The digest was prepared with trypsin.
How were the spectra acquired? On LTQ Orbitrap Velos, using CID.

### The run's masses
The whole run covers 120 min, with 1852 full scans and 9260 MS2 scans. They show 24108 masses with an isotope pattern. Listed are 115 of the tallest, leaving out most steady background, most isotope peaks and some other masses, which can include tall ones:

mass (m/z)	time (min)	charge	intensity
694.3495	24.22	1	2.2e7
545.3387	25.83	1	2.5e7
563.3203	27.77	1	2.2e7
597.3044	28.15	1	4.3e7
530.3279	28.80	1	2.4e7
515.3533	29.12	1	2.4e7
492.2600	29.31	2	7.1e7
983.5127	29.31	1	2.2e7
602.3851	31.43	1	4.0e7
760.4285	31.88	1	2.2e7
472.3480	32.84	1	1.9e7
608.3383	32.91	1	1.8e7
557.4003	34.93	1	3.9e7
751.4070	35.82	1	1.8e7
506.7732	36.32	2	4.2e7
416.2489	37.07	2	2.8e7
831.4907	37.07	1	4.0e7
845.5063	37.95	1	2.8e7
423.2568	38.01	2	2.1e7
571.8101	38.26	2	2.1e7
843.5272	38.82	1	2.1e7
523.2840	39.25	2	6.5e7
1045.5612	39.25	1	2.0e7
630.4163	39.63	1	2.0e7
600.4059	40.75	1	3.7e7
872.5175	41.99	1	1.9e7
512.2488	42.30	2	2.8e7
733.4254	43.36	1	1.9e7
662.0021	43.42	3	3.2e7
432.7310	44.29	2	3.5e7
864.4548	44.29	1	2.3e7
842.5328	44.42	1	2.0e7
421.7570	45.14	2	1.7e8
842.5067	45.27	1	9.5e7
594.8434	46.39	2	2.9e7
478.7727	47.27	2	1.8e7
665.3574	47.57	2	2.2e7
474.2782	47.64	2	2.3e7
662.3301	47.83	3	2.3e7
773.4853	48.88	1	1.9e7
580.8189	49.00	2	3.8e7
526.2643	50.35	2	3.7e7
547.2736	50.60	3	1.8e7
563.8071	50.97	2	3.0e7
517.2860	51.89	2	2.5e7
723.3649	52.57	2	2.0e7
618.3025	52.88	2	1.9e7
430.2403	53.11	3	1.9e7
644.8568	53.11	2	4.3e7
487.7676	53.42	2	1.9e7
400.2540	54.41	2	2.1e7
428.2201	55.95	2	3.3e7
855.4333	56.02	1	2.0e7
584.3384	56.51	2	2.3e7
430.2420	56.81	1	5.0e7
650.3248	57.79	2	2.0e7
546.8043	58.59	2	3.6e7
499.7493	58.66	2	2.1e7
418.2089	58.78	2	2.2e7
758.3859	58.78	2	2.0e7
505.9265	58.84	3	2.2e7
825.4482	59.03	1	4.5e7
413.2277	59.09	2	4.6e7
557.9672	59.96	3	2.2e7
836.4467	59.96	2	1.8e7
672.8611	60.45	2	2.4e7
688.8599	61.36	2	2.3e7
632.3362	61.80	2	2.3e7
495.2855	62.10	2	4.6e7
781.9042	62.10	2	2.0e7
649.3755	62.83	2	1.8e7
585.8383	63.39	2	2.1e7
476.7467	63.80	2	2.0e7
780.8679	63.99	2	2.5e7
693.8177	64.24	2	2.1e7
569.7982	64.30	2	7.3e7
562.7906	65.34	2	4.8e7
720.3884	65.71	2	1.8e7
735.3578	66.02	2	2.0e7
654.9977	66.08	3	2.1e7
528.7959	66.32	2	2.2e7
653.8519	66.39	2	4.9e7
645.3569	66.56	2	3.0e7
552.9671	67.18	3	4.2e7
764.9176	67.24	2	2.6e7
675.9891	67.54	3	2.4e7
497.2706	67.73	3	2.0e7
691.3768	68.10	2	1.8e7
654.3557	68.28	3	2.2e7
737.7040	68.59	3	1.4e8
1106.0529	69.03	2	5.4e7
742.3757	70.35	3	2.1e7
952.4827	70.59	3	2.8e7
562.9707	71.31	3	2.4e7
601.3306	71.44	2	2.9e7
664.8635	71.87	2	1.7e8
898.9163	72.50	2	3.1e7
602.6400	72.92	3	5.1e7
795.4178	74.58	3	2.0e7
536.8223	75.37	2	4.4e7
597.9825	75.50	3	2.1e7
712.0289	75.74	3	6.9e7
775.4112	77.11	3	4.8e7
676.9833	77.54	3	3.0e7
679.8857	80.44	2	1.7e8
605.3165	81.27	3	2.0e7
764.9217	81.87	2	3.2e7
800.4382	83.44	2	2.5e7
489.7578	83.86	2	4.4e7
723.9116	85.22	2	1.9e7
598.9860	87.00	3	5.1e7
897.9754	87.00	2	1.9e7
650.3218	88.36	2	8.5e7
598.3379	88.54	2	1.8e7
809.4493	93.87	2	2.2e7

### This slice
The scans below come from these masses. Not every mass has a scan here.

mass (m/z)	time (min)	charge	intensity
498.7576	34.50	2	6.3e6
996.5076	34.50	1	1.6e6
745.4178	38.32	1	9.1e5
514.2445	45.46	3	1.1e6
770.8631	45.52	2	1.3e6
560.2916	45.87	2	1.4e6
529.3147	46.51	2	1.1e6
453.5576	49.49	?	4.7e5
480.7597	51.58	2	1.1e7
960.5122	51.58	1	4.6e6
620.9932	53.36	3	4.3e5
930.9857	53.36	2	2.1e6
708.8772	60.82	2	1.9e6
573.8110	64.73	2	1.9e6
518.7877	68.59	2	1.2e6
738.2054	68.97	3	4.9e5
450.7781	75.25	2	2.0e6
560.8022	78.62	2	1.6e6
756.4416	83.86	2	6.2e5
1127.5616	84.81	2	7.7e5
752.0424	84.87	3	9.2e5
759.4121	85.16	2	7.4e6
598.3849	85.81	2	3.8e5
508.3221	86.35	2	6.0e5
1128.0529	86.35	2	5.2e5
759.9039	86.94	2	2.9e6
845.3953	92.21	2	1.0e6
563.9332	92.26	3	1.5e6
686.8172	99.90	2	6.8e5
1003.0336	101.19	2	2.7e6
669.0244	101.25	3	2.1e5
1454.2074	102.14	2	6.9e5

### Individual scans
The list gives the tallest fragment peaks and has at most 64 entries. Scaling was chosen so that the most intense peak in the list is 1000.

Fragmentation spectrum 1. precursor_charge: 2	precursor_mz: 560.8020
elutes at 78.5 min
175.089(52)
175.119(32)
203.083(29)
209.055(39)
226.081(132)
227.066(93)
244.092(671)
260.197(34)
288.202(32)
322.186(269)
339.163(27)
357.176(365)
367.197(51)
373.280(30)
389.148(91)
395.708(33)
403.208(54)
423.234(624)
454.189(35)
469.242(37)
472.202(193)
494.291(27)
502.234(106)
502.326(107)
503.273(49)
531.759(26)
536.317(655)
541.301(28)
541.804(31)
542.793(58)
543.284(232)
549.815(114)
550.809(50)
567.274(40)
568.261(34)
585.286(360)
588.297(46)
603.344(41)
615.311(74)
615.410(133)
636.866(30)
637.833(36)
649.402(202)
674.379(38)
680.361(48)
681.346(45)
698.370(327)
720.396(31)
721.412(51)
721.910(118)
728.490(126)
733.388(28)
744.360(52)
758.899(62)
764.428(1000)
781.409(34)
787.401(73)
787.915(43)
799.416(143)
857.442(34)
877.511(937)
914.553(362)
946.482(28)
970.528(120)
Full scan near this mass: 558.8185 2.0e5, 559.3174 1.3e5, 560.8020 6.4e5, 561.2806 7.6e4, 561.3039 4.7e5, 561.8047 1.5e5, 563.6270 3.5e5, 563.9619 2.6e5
Best match: DQIDILTFR
Reliability: 99%
Assignments: 175.119: y1+, 226.081: b2-H2O+, 227.066: b2-NH3+, 244.092: b2+, 322.186: y2+, 339.163: b3-H2O+, 357.176: b3+, 423.234: y3+, 454.189: b4-H2O+, 472.202: b4+, 536.317: y4+, 567.274: b5-H2O+, 568.261: b5-NH3+, 585.286: b5+, 649.402: y5+, 680.361: b6-H2O+, 681.346: b6-NH3+, 698.370: b6+, 764.428: y6+, 781.409: b7-H2O+, 799.416: b7+, 877.511: y7+, 946.482: b8+

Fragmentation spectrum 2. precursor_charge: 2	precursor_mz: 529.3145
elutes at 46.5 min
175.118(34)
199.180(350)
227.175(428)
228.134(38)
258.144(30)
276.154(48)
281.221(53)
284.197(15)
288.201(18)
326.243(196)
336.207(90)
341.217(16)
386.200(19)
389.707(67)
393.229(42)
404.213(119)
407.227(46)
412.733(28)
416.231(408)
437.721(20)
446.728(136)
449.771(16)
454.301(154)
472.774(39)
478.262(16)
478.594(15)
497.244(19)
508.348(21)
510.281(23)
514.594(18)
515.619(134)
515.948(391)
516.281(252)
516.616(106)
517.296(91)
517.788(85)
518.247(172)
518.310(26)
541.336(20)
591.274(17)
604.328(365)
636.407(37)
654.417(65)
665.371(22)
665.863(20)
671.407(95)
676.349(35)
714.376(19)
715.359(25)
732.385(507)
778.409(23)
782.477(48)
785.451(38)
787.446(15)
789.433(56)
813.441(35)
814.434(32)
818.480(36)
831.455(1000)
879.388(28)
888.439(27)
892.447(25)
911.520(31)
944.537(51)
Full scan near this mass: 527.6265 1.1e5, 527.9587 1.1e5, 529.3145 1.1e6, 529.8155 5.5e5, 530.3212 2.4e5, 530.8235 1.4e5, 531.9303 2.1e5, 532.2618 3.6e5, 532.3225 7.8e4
Best match: ILVQSIQEK
Reliability: 99%
Assignments: 199.180: a2+, 227.175: b2+, 228.134: internal-VQ, 258.144: y2-H2O+, 276.154: y2+, 326.243: b3+, 341.217: internal-LVQ, 386.200: y3-H2O+, 404.213: y3+, 407.227: y7-H2O++, 416.231: y7++, 454.301: b4+, 472.774: y8++, 517.296: y4+, 541.336: b5+, 604.328: y5+, 636.407: b6-H2O+, 654.417: b6+, 714.376: y6-H2O+, 715.359: y6-NH3+, 732.385: y6+, 782.477: b7+, 813.441: y7-H2O+, 814.434: y7-NH3+, 831.455: y7+, 911.520: b8+, 944.537: y8+

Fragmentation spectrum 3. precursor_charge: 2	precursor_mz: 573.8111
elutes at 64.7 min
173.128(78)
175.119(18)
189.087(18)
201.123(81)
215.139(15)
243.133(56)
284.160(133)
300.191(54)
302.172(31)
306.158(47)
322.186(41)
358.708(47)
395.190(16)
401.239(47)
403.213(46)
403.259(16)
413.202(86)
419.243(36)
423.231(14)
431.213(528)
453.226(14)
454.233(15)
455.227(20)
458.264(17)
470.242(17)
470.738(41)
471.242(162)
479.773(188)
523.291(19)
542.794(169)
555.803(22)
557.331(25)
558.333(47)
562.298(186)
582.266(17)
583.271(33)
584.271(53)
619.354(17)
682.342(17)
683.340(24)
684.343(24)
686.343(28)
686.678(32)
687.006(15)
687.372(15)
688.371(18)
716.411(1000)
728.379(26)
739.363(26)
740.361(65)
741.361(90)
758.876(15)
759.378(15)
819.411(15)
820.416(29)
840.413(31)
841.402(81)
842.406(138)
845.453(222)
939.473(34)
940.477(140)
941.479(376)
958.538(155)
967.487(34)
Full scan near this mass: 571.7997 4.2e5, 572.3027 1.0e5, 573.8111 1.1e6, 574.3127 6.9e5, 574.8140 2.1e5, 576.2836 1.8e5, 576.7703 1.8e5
Best match: TSLEPSLIMR
Reliability: 99%
Assignments: 173.128: internal-SL-CO, 175.119: y1+, 189.087: b2+, 201.123: internal-SL, 215.139: internal-LE-CO, 243.133: internal-LE, 284.160: b3-H2O+, 302.172: b3+, 306.158: y2+, 358.708: y6++, 413.202: b4-H2O+, 419.243: y3+, 423.231: y7++, 431.213: b4+, 479.773: y8++, 523.291: y9++, 619.354: y5+, 716.411: y6+, 728.379: b7+, 845.453: y7+, 958.538: y8+

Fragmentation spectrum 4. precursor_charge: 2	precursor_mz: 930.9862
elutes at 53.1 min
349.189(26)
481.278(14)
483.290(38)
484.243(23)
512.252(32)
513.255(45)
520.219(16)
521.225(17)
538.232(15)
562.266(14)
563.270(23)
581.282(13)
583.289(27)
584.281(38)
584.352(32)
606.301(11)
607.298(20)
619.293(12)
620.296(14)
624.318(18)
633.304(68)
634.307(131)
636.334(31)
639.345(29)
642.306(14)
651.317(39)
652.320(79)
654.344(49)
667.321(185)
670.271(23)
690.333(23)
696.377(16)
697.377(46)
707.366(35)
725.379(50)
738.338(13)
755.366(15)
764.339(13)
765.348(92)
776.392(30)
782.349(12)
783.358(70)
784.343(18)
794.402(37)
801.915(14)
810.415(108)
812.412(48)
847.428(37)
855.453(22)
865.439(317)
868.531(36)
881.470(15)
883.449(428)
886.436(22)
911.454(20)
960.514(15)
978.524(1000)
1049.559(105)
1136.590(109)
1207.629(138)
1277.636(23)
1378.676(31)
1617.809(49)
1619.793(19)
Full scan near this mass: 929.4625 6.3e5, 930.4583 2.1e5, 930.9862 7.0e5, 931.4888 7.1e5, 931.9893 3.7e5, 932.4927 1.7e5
Best match: AGLPESVASAPPAETPAAPK
Reliability: 99%
Assignments: 483.290: y5+, 636.334: b7-H2O+, 654.344: b7+, 707.366: b8-H2O+, 725.379: b8+, 794.402: b9-H2O+, 810.415: y17++, 812.412: b9+, 855.453: a10+, 865.439: b10-H2O+, 881.470: y9+, 883.449: b10+, 960.514: y10-H2O+, 978.524: y10+, 1049.559: y11+, 1136.590: y12+, 1207.629: y13+, 1277.636: b14+, 1378.676: b15+, 1617.809: b18+

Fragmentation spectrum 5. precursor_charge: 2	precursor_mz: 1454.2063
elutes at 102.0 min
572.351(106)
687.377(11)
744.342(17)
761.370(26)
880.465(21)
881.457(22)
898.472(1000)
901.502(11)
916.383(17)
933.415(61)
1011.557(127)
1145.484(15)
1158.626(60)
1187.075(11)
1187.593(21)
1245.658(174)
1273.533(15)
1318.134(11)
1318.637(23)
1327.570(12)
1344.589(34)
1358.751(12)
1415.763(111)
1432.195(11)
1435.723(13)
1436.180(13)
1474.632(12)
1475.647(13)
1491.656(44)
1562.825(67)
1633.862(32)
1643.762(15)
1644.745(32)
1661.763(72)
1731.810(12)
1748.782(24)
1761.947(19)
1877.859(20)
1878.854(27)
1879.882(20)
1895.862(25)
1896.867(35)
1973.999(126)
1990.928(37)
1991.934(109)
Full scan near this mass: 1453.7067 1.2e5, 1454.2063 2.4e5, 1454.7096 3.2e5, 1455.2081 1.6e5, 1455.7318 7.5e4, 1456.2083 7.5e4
Best match: TAVMMNLGDPDQAFGLSFIPNDGVGLAR via the M+1 peak
Reliability: 99%
Assignments: 572.351: y6+, 687.377: y7+, 744.342: b7-NH3+, 761.370: b7+, 880.465: y9-H2O+, 881.457: y17++, 898.472: y9+, 916.383: b9-NH3+, 933.415: b9+, 1011.557: y10+, 1145.484: b11+, 1158.626: y11+, 1245.658: y12+, 1318.134: y25++, 1318.637: y25++ M+1, 1327.570: b13-NH3+, 1344.589: b13+, 1358.751: y13+, 1415.763: y14+, 1474.632: b14-NH3+, 1475.647: b14-NH3+ M+1, 1491.656: b14+, 1562.825: y15+, 1633.862: y16+, 1643.762: b16-H2O+, 1644.745: b16-NH3+, 1661.763: b16+, 1748.782: b17+, 1877.859: b18-H2O+, 1878.854: b18-NH3+, 1895.862: b18+, 1896.867: b18+ M+1, 1973.999: y19+, 1990.928: b19-H2O+, 1991.934: b19-NH3+

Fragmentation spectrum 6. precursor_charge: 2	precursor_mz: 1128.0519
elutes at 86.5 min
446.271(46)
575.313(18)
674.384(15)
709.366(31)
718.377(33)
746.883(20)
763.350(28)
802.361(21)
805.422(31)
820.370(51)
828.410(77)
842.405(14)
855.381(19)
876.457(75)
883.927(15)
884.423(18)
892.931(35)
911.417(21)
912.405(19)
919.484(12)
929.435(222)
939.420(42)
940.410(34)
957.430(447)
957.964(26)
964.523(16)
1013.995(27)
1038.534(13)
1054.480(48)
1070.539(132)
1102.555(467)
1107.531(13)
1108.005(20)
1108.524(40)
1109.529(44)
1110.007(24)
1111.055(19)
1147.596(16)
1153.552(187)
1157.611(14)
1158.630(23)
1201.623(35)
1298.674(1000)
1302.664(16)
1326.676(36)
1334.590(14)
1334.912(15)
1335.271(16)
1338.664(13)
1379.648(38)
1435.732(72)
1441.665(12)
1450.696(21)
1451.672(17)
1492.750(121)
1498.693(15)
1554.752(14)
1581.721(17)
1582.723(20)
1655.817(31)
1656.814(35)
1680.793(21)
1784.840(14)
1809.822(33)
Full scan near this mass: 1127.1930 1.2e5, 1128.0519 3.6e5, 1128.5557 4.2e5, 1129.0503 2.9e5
Best match: DLLEQ[Deamidated]YGHPVPEAMVESALR
Reliability: 99%
Assignments: 446.271: y4+, 575.313: y5+, 674.384: y6+, 709.366: y13-H2O++, 718.377: y13++, 746.883: y14++, 763.350: b6+, 802.361: b7-H2O+, 805.422: y7+, 820.370: b7+, 828.410: y15++, 876.457: y8+, 883.927: y16-H2O++, 884.423: y16-NH3++, 892.931: y16++, 929.435: a8+, 939.420: b8-H2O+, 940.410: b8-NH3+, 957.430: b8+, 1013.995: y18++, 1054.480: b9+, 1070.539: y19++, 1102.555: y10+, 1153.552: b10+, 1201.623: y11+, 1298.674: y12+, 1379.648: b12+, 1435.732: y13+, 1492.750: y14+, 1581.721: b14+, 1582.723: b14+ M+1, 1655.817: y15+, 1656.814: y15+ M+1, 1680.793: b15+, 1809.822: b16+

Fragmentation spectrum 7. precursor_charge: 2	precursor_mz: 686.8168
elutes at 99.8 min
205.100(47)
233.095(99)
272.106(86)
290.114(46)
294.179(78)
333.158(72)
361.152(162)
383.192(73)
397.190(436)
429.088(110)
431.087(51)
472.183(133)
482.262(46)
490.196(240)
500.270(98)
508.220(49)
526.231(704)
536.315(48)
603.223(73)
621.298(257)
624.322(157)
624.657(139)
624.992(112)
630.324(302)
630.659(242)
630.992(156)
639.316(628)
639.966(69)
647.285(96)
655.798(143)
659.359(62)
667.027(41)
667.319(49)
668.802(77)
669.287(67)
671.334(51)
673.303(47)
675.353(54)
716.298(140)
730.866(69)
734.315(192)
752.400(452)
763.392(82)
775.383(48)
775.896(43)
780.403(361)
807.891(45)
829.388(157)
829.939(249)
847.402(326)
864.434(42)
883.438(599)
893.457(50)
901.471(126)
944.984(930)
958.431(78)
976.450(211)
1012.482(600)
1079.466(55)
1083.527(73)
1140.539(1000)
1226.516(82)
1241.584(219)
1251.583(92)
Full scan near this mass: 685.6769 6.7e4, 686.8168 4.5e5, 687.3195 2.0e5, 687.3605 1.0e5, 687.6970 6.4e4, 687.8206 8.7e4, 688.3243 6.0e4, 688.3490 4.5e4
Best match: MTGAEMLLECFK
Reliability: 99%
Assignments: 205.100: a2+, 233.095: b2+, 272.106: b3-H2O+, 290.114: b3+, 294.179: y2+, 333.158: a4+, 361.152: b4+, 397.190: y3+, 472.183: b5-H2O+, 490.196: b5+, 508.220: y4-H2O+, 526.231: y4+, 603.223: b6-H2O+, 621.298: y11++, 639.316: y5+, 734.315: b7+, 752.400: y6+, 829.388: b8-H2O+, 847.402: b8+, 883.438: y7+, 958.431: b9-H2O+, 976.450: b9+, 1012.482: y8+, 1079.466: b10+, 1083.527: y9+, 1140.539: y10+, 1226.516: b11+, 1241.584: y11+

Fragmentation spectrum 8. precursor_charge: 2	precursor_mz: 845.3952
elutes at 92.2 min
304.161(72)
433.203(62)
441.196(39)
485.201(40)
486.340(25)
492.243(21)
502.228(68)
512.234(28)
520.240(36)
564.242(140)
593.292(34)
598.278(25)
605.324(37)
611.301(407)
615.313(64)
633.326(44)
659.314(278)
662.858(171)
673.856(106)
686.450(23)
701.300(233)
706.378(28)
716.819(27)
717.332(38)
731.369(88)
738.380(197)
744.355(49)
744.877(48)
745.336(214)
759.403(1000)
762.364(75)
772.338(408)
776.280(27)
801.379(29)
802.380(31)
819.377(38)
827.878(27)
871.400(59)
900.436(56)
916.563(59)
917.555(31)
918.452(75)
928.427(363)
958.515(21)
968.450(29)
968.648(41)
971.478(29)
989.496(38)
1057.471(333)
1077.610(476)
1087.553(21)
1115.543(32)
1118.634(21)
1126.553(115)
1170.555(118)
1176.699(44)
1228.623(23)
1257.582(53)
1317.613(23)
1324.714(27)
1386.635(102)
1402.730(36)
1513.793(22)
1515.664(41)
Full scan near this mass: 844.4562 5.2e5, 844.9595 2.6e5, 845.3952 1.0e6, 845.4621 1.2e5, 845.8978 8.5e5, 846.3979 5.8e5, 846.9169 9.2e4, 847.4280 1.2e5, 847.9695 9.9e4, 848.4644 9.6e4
Best match: SLGDFIQ[Deamidated]GVAHMEER
Reliability: 99%
Assignments: 304.161: y2+, 433.203: y3+, 492.243: a5+, 502.228: b5-H2O+, 520.240: b5+, 564.242: y4+, 605.324: a6+, 615.313: b6-H2O+, 633.326: b6+, 659.314: y11++, 701.300: y5+, 716.819: y12++, 744.355: b7-H2O+, 745.336: y13++, 762.364: b7+, 772.338: y6+, 801.379: b8-H2O+, 819.377: b8+, 871.400: y7+, 900.436: b9-H2O+, 918.452: b9+, 928.427: y8+, 971.478: b10-H2O+, 989.496: b10+, 1057.471: y9+, 1126.553: b11+, 1170.555: y10+, 1257.582: b12+, 1317.613: y11+, 1386.635: b13+, 1515.664: b14+

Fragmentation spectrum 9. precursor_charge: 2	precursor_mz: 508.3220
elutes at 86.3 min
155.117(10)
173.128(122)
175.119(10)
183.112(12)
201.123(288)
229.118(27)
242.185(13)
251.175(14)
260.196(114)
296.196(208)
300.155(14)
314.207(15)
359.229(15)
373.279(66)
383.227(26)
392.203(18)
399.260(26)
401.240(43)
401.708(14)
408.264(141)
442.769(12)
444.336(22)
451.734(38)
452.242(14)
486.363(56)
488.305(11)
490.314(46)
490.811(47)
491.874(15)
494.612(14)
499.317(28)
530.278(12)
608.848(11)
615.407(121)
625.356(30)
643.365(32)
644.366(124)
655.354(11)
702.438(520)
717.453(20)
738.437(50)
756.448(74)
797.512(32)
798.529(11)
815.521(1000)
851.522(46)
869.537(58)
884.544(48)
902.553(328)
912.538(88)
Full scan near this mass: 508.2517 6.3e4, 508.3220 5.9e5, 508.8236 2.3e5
Best match: ISLSQ[Deamidated]LLLK
Reliability: 99%
Assignments: 173.128: a2+, 183.112: b2-H2O+, 201.123: b2+, 242.185: y2-H2O+, 260.196: y2+, 296.196: b3-H2O+, 314.207: b3+, 373.279: y3+, 383.227: b4-H2O+, 399.260: y7-H2O++, 401.240: b4+, 408.264: y7++, 486.363: y4+, 499.317: prec-H2O++, 530.278: b5+, 615.407: y5+, 625.356: b6-H2O+, 643.365: b6+, 702.438: y6+, 738.437: b7-H2O+, 756.448: b7+, 797.512: y7-H2O+, 815.521: y7+, 851.522: b8-H2O+, 869.537: b8+, 884.544: y8-H2O+, 902.553: y8+

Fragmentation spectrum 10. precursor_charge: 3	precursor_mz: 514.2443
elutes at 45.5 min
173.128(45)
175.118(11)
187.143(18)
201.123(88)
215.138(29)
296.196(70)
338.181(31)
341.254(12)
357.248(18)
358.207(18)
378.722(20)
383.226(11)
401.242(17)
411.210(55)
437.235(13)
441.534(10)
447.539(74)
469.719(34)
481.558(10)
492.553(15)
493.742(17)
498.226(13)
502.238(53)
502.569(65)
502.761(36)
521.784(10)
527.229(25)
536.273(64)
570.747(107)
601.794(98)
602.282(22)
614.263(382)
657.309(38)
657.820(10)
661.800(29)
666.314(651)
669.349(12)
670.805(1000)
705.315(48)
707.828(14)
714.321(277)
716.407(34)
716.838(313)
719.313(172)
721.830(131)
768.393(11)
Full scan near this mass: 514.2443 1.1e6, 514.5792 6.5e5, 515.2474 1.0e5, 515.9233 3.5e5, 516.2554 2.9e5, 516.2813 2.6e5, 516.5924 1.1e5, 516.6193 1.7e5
Best match: LSLSSDADREEYR
Reliability: 99%
Assignments: 173.128: a2+, 175.118: y1+, 201.123: b2+, 296.196: b3-H2O+, 338.181: y2+, 383.226: b4-H2O+, 401.242: b4+, 447.539: y11+++, 469.719: y7++, 527.229: y8++, 570.747: y9++, 602.282: b11++, 614.263: y10++, 661.800: y11-H2O++, 670.805: y11++, 705.315: y12-H2O++, 714.321: y12++

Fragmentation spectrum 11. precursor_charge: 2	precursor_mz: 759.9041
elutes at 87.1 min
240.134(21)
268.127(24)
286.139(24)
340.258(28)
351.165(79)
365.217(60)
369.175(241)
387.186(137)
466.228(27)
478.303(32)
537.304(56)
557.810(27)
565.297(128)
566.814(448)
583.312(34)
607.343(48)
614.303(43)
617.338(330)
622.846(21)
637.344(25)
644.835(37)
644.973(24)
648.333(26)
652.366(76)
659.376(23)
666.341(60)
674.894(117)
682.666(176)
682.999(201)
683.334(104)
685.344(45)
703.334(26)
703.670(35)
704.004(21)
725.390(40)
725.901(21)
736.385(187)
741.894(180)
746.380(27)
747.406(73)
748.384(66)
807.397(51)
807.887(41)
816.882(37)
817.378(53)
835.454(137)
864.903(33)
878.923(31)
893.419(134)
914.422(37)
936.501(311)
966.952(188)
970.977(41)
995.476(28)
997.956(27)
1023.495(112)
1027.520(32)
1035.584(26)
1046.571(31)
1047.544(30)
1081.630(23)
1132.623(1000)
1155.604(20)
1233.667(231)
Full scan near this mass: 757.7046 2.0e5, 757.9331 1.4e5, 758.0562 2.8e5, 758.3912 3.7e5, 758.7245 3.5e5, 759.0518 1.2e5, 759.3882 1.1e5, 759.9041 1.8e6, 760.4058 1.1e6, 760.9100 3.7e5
Best match: Q[Deamidated]GVTPVTVEELFAK
Reliability: 99%
Assignments: 268.127: b3-H2O+, 286.139: b3+, 365.217: y3+, 369.175: b4-H2O+, 387.186: b4+, 466.228: b5-H2O+, 478.303: y4+, 557.810: y10-H2O++, 565.297: b6-H2O+, 566.814: y10++, 583.312: b6+, 607.343: y5+, 617.338: y11++, 666.341: b7-H2O+, 736.385: y6+, 835.454: y7+, 936.501: y8+, 1023.495: b10-H2O+, 1132.623: y10+, 1233.667: y11+

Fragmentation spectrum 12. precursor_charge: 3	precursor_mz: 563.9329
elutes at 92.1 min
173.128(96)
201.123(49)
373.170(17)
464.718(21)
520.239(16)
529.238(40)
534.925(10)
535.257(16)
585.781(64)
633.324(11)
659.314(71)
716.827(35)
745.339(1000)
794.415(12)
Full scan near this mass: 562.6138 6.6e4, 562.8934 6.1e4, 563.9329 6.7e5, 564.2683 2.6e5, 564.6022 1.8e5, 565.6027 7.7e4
Same neutral mass as scan 8, in a different charge state and at about the same time. The peaks in common include scan 8's b5+, b6+, y11++, y12++ and y13++.
Best match: SLGDFIQ[Deamidated]GVAHMEER
Reliability: 90%
Assignments: 173.128: a2+, 201.123: b2+, 373.170: b4+, 464.718: y8++, 520.239: b5+, 529.238: y9++, 534.925: y14+++, 535.257: y14+++ M+1, 585.781: y10++, 633.324: b6+, 659.314: y11++, 716.827: y12++, 745.339: y13++

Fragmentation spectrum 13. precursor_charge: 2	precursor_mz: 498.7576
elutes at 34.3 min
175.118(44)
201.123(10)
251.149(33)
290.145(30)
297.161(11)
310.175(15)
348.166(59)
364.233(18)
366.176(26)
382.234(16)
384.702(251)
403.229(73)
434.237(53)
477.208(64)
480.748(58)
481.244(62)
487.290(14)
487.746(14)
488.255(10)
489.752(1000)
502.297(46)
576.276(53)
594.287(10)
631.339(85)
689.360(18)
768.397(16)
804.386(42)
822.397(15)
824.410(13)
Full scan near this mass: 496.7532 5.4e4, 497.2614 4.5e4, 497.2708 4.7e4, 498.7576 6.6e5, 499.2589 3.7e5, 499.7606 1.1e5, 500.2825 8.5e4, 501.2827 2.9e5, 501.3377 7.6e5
Best match: EVHEVLDR
Reliability: 99%
Assignments: 175.118: y1+, 201.123: a2+, 290.145: y2+, 348.166: b3-H2O+, 366.176: b3+, 384.702: y6++, 403.229: y3+, 434.237: y7++, 477.208: b4-H2O+, 489.752: prec-H2O++, 502.297: y4+, 576.276: b5-H2O+, 594.287: b5+, 631.339: y5+, 689.360: b6-H2O+, 768.397: y6+, 804.386: b7-H2O+, 822.397: b7+

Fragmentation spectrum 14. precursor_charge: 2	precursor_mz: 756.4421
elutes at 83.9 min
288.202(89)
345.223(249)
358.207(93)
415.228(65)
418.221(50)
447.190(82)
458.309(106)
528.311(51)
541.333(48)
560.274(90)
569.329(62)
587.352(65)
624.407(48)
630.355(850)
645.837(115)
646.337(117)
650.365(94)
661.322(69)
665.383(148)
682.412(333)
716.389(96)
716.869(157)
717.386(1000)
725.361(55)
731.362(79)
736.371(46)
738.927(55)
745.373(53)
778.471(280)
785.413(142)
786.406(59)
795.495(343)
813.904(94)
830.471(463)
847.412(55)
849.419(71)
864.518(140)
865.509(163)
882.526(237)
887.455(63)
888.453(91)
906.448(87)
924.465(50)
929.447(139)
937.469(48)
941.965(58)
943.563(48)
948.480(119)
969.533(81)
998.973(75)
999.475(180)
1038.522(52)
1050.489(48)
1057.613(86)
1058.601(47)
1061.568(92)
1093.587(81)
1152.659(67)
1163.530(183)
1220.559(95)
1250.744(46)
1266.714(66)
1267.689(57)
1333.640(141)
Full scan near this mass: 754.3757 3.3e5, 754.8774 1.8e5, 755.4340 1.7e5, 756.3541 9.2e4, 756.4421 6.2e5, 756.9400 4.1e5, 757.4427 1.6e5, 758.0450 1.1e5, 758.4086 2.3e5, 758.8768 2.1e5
Best match: VILENLLSPSLASR
Reliability: 99%
Assignments: 541.333: a5+, 569.329: b5+, 630.355: y6+, 650.365: y12++, 665.383: b6-NH3+, 682.412: b6+, 717.386: y7+, 778.471: b7-NH3+, 795.495: b7+, 830.471: y8+, 864.518: b8-H2O+, 865.509: b8-NH3+, 882.526: b8+, 943.563: y9+, 1250.744: b12+

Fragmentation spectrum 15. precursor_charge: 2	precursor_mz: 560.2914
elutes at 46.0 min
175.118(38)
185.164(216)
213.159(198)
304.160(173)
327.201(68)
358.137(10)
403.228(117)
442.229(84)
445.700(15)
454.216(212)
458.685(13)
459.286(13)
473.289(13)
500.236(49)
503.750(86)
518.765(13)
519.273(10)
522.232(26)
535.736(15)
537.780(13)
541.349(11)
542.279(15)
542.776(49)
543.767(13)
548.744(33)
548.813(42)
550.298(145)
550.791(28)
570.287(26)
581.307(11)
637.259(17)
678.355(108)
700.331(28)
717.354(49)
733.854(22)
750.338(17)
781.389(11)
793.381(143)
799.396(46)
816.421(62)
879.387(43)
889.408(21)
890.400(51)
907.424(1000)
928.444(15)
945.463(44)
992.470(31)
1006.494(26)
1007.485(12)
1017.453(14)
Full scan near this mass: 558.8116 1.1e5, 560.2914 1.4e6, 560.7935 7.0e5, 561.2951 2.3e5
Best match: IVNDQFVER
Reliability: 99%
Assignments: 175.118: y1+, 185.164: a2+, 213.159: b2+, 304.160: y2+, 327.201: b3+, 358.137: internal-NDQ, 403.228: y3+, 442.229: b4+, 445.700: y7-NH3++, 454.216: y7++, 503.750: y8++, 550.298: y4+, 570.287: b5+, 678.355: y5+, 700.331: b6-NH3+, 717.354: b6+, 793.381: y6+, 799.396: b7-NH3+, 816.421: b7+, 889.408: y7-H2O+, 890.400: y7-NH3+, 907.424: y7+, 928.444: b8-NH3+, 945.463: b8+, 1006.494: y8+

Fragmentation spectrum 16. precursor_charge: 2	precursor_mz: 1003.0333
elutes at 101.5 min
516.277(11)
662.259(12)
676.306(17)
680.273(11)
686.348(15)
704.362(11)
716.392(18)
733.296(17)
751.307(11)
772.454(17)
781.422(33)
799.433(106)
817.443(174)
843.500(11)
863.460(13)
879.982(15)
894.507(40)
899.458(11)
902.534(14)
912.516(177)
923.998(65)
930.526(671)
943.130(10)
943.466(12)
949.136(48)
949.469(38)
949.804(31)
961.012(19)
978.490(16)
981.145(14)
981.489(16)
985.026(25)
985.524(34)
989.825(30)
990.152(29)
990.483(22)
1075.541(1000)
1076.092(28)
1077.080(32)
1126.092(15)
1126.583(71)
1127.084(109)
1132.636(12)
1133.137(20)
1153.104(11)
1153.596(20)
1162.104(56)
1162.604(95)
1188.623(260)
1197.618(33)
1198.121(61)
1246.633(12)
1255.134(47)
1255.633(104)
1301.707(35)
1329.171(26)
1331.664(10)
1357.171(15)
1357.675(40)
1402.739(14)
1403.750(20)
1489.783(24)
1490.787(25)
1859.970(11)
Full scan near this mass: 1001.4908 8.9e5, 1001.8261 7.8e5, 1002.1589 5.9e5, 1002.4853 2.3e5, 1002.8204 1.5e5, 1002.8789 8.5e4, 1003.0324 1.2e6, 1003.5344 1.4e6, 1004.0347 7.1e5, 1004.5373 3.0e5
Best match: ASPLFSTLIPDFNDQVLK
Reliability: 99%
Assignments: 516.277: b5+, 686.348: b7-H2O+, 704.362: b7+, 716.392: y6+, 799.433: b8-H2O+, 817.443: b8+, 863.460: y7+, 902.534: a9+, 912.516: b9-H2O+, 923.998: y16++, 930.526: b9+, 978.490: y8+, 1075.541: y9+, 1188.623: y10+, 1301.707: y11+, 1489.783: y13+, 1490.787: y13+ M+1

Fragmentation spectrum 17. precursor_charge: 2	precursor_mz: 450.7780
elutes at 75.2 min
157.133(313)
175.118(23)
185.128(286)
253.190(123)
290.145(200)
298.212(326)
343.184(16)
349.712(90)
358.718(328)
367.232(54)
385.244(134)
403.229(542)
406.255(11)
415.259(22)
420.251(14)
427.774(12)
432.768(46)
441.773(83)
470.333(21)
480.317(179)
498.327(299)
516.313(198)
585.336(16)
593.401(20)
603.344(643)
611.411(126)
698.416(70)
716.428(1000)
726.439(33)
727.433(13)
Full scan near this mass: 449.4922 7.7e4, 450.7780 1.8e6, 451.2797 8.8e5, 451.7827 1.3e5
Best match: ALLSLLDR
Reliability: 99%
Assignments: 157.133: a2+, 175.118: y1+, 185.128: b2+, 290.145: y2+, 298.212: b3+, 349.712: y6-H2O++, 358.718: y6++, 367.232: b4-H2O+, 385.244: b4+, 403.229: y3+, 406.255: y7-H2O++, 415.259: y7++, 441.773: prec-H2O++, 470.333: a5+, 480.317: b5-H2O+, 498.327: b5+, 516.313: y4+, 585.336: y5-H2O+, 593.401: b6-H2O+, 603.344: y5+, 611.411: b6+, 698.416: y6-H2O+, 716.428: y6+, 726.439: b7+

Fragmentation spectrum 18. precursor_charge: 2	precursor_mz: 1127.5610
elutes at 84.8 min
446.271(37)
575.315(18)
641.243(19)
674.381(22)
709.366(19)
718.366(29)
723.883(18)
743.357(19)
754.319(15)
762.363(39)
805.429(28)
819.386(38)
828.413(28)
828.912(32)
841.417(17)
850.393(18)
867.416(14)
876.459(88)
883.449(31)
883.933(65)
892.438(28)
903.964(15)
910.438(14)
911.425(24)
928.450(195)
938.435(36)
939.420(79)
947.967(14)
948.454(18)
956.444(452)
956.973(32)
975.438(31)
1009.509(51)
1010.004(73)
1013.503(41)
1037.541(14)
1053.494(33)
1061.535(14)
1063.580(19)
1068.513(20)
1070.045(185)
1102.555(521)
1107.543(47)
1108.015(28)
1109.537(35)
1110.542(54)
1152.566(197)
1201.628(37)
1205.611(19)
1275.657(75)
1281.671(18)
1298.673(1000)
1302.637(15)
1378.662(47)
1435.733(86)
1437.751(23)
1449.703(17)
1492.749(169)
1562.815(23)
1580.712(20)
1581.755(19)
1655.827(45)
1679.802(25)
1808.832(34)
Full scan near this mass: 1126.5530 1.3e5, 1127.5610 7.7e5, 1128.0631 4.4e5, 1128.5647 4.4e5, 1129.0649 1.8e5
Compared with scan 6, this peptide measures about 0.98 Da lighter. Shared peaks include scan 6's y10+, y11+, y12+, y13+, y13++, y14+, y15+ and y15++. Moved by the same mass: that scan's b6+ to 762.363, b7+ to 819.386, b8+ to 956.444, b9+ to 1053.494, b10+ to 1152.566.
Best match: DLLEQYGHPVPEAMVESALR
Reliability: 99%
Assignments: 446.271: y4+, 575.315: y5+, 674.381: y6+, 709.366: y13-H2O++, 718.366: y13++, 762.363: b6+, 805.429: y7+, 819.386: b7+, 828.413: y15++, 828.912: y15++ M+1, 876.459: y8+, 883.933: y16-NH3++, 892.438: y16++, 928.450: a8+, 938.435: b8-H2O+, 939.420: b8-NH3+, 947.967: y17-H2O++, 948.454: b17++, 956.444: b8+, 956.973: y17++, 975.438: b18-NH3++, 1013.503: y18++, 1053.494: b9+, 1061.535: y19-NH3++, 1070.045: y19++, 1102.555: y10+, 1152.566: b10+, 1201.628: y11+, 1298.673: y12+, 1378.662: b12+, 1435.733: y13+, 1449.703: b13+, 1492.749: y14+, 1655.827: y15+, 1679.802: b15+, 1808.832: b16+

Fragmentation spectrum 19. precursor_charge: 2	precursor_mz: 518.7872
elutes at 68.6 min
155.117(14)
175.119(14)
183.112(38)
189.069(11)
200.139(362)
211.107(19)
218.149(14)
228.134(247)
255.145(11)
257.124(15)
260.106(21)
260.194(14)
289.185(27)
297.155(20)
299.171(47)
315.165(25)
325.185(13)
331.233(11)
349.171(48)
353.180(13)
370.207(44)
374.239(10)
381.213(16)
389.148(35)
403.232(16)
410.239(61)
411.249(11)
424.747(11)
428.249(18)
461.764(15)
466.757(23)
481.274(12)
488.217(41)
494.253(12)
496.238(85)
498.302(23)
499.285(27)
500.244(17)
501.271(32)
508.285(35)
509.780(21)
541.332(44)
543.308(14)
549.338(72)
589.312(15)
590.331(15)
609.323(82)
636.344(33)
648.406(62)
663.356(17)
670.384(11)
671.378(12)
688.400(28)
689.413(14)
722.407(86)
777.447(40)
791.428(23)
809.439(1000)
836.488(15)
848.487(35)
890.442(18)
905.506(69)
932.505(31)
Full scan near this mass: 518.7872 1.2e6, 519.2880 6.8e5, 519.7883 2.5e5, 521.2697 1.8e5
Best match: NISLIFSDK
Reliability: 99%
Assignments: 200.139: a2+, 211.107: b2-NH3+, 228.134: b2+, 297.155: b3-H2O+, 315.165: b3+, 349.171: y3+, 410.239: b4-H2O+, 428.249: b4+, 461.764: y8++, 496.238: y4+, 509.780: prec-H2O++, 541.332: b5+, 609.323: y5+, 670.384: b6-H2O+, 671.378: b6-NH3+, 688.400: b6+, 722.407: y6+, 791.428: y7-H2O+, 809.439: y7+

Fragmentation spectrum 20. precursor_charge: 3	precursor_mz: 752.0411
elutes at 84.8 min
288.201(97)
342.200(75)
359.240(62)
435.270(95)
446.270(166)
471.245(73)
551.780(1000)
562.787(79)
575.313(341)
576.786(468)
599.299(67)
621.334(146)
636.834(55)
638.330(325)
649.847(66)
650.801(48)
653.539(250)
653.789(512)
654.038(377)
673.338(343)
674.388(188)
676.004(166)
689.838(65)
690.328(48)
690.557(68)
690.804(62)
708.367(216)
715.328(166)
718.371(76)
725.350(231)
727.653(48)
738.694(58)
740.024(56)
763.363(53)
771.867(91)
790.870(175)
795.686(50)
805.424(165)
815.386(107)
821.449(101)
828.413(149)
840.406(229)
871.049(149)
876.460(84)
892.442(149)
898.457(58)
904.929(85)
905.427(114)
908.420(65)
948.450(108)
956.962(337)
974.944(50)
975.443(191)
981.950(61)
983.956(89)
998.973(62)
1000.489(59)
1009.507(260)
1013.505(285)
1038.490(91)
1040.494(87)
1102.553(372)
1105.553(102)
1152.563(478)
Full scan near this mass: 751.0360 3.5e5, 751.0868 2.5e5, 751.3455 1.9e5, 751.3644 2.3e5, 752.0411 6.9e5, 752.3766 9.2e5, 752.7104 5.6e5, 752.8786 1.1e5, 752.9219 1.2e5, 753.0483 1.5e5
The same neutral mass as scan 18, in a different charge state and at about the same time. Recurring here: that scan's y7+, y8+, y10+, y13++, y15++, y16++, y17++ and y18++.
Best match: DLLEQYGHPVPEAMVESALR
Reliability: 99%
Assignments: 288.201: y2+, 342.200: b3+, 359.240: y3+, 446.270: y4+, 471.245: b4+, 551.780: y10++, 575.313: y5+, 576.786: b10++, 599.299: b5+, 649.847: y12++, 674.388: y6+, 676.004: y18+++, 689.838: b12++, 718.371: y13++, 725.350: b13++, 790.870: b14++, 805.424: y7+, 828.413: y15++, 840.406: b15++, 876.460: y8+, 892.442: y16++, 904.929: b16++, 905.427: b16++ M+1, 948.450: b17++, 956.962: y17++, 974.944: b18-H2O++, 975.443: b18-NH3++, 983.956: b18++, 1013.505: y18++, 1040.494: b19++, 1102.553: y10+, 1152.563: b10+

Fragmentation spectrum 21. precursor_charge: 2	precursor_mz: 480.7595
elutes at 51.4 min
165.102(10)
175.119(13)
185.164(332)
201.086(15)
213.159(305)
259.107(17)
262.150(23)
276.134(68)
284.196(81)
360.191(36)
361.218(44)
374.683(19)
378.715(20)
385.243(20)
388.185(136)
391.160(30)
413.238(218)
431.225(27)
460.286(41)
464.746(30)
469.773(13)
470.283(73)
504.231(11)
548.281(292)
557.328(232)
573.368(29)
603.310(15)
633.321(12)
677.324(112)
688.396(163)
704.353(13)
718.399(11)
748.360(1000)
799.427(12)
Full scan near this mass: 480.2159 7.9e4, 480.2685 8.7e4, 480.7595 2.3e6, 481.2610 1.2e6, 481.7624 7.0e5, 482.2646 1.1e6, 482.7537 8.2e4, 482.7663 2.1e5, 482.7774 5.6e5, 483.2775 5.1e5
Best match: VIAEPFER
Reliability: 99%
Assignments: 175.119: y1+, 185.164: a2+, 201.086: internal-AE, 213.159: b2+, 284.196: b3+, 374.683: y6++, 385.243: a4+, 413.238: b4+, 431.225: y7++, 548.281: y4+, 677.324: y5+, 748.360: y6+

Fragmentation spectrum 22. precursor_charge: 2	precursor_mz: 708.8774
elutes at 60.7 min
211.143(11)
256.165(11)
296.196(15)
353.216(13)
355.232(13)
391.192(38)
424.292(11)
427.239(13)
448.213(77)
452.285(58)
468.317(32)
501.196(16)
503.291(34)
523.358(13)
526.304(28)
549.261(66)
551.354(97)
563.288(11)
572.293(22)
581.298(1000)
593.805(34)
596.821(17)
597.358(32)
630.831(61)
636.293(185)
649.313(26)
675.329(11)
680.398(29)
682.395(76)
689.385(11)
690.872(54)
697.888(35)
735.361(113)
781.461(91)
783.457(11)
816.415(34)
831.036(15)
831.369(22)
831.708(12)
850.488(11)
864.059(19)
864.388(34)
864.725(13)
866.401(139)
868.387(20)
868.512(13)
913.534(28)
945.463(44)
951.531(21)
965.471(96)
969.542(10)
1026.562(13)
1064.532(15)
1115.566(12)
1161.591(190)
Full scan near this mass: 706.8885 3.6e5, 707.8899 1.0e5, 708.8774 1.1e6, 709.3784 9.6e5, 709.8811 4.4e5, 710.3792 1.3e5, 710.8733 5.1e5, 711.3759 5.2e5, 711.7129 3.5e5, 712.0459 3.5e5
Best match: VGVPVVMVSTGSER
Reliability: 99%
Assignments: 256.165: b3+, 296.196: internal-VPV, 353.216: b4+, 391.192: y3+, 424.292: a5+, 427.239: internal-PVVM, 448.213: y4+, 452.285: b5+, 523.358: a6+, 526.304: internal-PVVMV, 549.261: y5+, 551.354: b6+, 572.293: y11-H2O++, 581.298: y11++, 630.831: y12++, 636.293: y6+, 682.395: b7+, 735.361: y7+, 781.461: b8+, 850.488: b9-H2O+, 866.401: y8+, 951.531: b10-H2O+, 965.471: y9+, 969.542: b10+, 1026.562: b11+, 1064.532: y10+, 1161.591: y11+

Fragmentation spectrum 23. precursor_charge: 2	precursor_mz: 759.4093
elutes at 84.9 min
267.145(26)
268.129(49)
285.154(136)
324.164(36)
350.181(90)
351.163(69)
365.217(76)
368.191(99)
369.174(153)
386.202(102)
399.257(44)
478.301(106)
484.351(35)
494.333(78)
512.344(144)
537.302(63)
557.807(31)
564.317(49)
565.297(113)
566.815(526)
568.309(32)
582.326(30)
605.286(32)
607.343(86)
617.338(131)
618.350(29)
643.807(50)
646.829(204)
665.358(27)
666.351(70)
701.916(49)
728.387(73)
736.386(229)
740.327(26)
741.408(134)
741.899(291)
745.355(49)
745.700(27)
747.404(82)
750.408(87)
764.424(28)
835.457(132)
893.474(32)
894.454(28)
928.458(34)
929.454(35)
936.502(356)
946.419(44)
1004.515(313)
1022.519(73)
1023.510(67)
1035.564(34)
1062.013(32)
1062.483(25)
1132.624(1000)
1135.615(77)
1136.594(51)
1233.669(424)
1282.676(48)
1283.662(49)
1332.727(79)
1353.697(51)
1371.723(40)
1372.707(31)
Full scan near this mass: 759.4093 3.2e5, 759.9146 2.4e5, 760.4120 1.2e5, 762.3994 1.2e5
Against scan 11, this peptide measures about 0.99 Da lighter. The peaks in common include scan 11's y5+, y6+, y7+, y8+, y10+, y10++, y11+ and y11++. Shifted by that mass: scan 11's b3+ to 285.154, b4+ to 386.202, b6+ to 582.326.
Best match: QGVTPVTVEELFAK
Reliability: 99%
Assignments: 267.145: b3-H2O+, 268.129: b3-NH3+, 285.154: b3+, 365.217: y3+, 368.191: b4-H2O+, 369.174: b4-NH3+, 386.202: b4+, 478.301: y4+, 557.807: y10-H2O++, 564.317: b6-H2O+, 565.297: b6-NH3+, 566.815: y10++, 582.326: b6+, 607.343: y5+, 617.338: y11++, 665.358: b7-H2O+, 736.386: y6+, 750.408: prec-H2O++, 764.424: b8-H2O+, 835.457: y7+, 893.474: b9-H2O+, 894.454: b9-NH3+, 936.502: y8+, 1022.519: b10-H2O+, 1035.564: y9+, 1132.624: y10+, 1233.669: y11+, 1282.676: b12-H2O+, 1332.727: y12+, 1353.697: b13-H2O+, 1371.723: b13+

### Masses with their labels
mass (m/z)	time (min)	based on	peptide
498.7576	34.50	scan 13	EVHEVLDR
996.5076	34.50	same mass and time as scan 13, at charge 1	EVHEVLDR
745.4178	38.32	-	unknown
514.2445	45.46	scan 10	LSLSSDADREEYR
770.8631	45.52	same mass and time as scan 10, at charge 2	LSLSSDADREEYR
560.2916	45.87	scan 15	IVNDQFVER
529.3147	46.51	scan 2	ILVQSIQEK
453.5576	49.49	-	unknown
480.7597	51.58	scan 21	VIAEPFER
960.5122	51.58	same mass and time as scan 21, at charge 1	VIAEPFER
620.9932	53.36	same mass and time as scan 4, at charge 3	AGLPESVASAPPAETPAAPK
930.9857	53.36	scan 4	AGLPESVASAPPAETPAAPK
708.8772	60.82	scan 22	VGVPVVMVSTGSER
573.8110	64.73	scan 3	TSLEPSLIMR
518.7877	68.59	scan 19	NISLIFSDK
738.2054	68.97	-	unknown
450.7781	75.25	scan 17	ALLSLLDR
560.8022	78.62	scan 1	DQIDILTFR
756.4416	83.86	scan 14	VILENLLSPSLASR
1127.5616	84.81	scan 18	DLLEQYGHPVPEAMVESALR
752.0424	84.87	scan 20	DLLEQYGHPVPEAMVESALR
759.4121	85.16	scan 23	QGVTPVTVEELFAK
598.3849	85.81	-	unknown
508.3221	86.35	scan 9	ISLSQ[Deamidated]LLLK
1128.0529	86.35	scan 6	DLLEQ[Deamidated]YGHPVPEAMVESALR
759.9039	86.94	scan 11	Q[Deamidated]GVTPVTVEELFAK
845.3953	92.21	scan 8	SLGDFIQ[Deamidated]GVAHMEER
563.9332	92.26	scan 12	SLGDFIQ[Deamidated]GVAHMEER
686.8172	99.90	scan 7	MTGAEMLLECFK
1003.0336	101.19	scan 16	ASPLFSTLIPDFNDQVLK
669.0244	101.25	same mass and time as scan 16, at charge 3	ASPLFSTLIPDFNDQVLK
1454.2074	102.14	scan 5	TAVMMNLGDPDQAFGLSFIPNDGVGLAR via the M+1 peak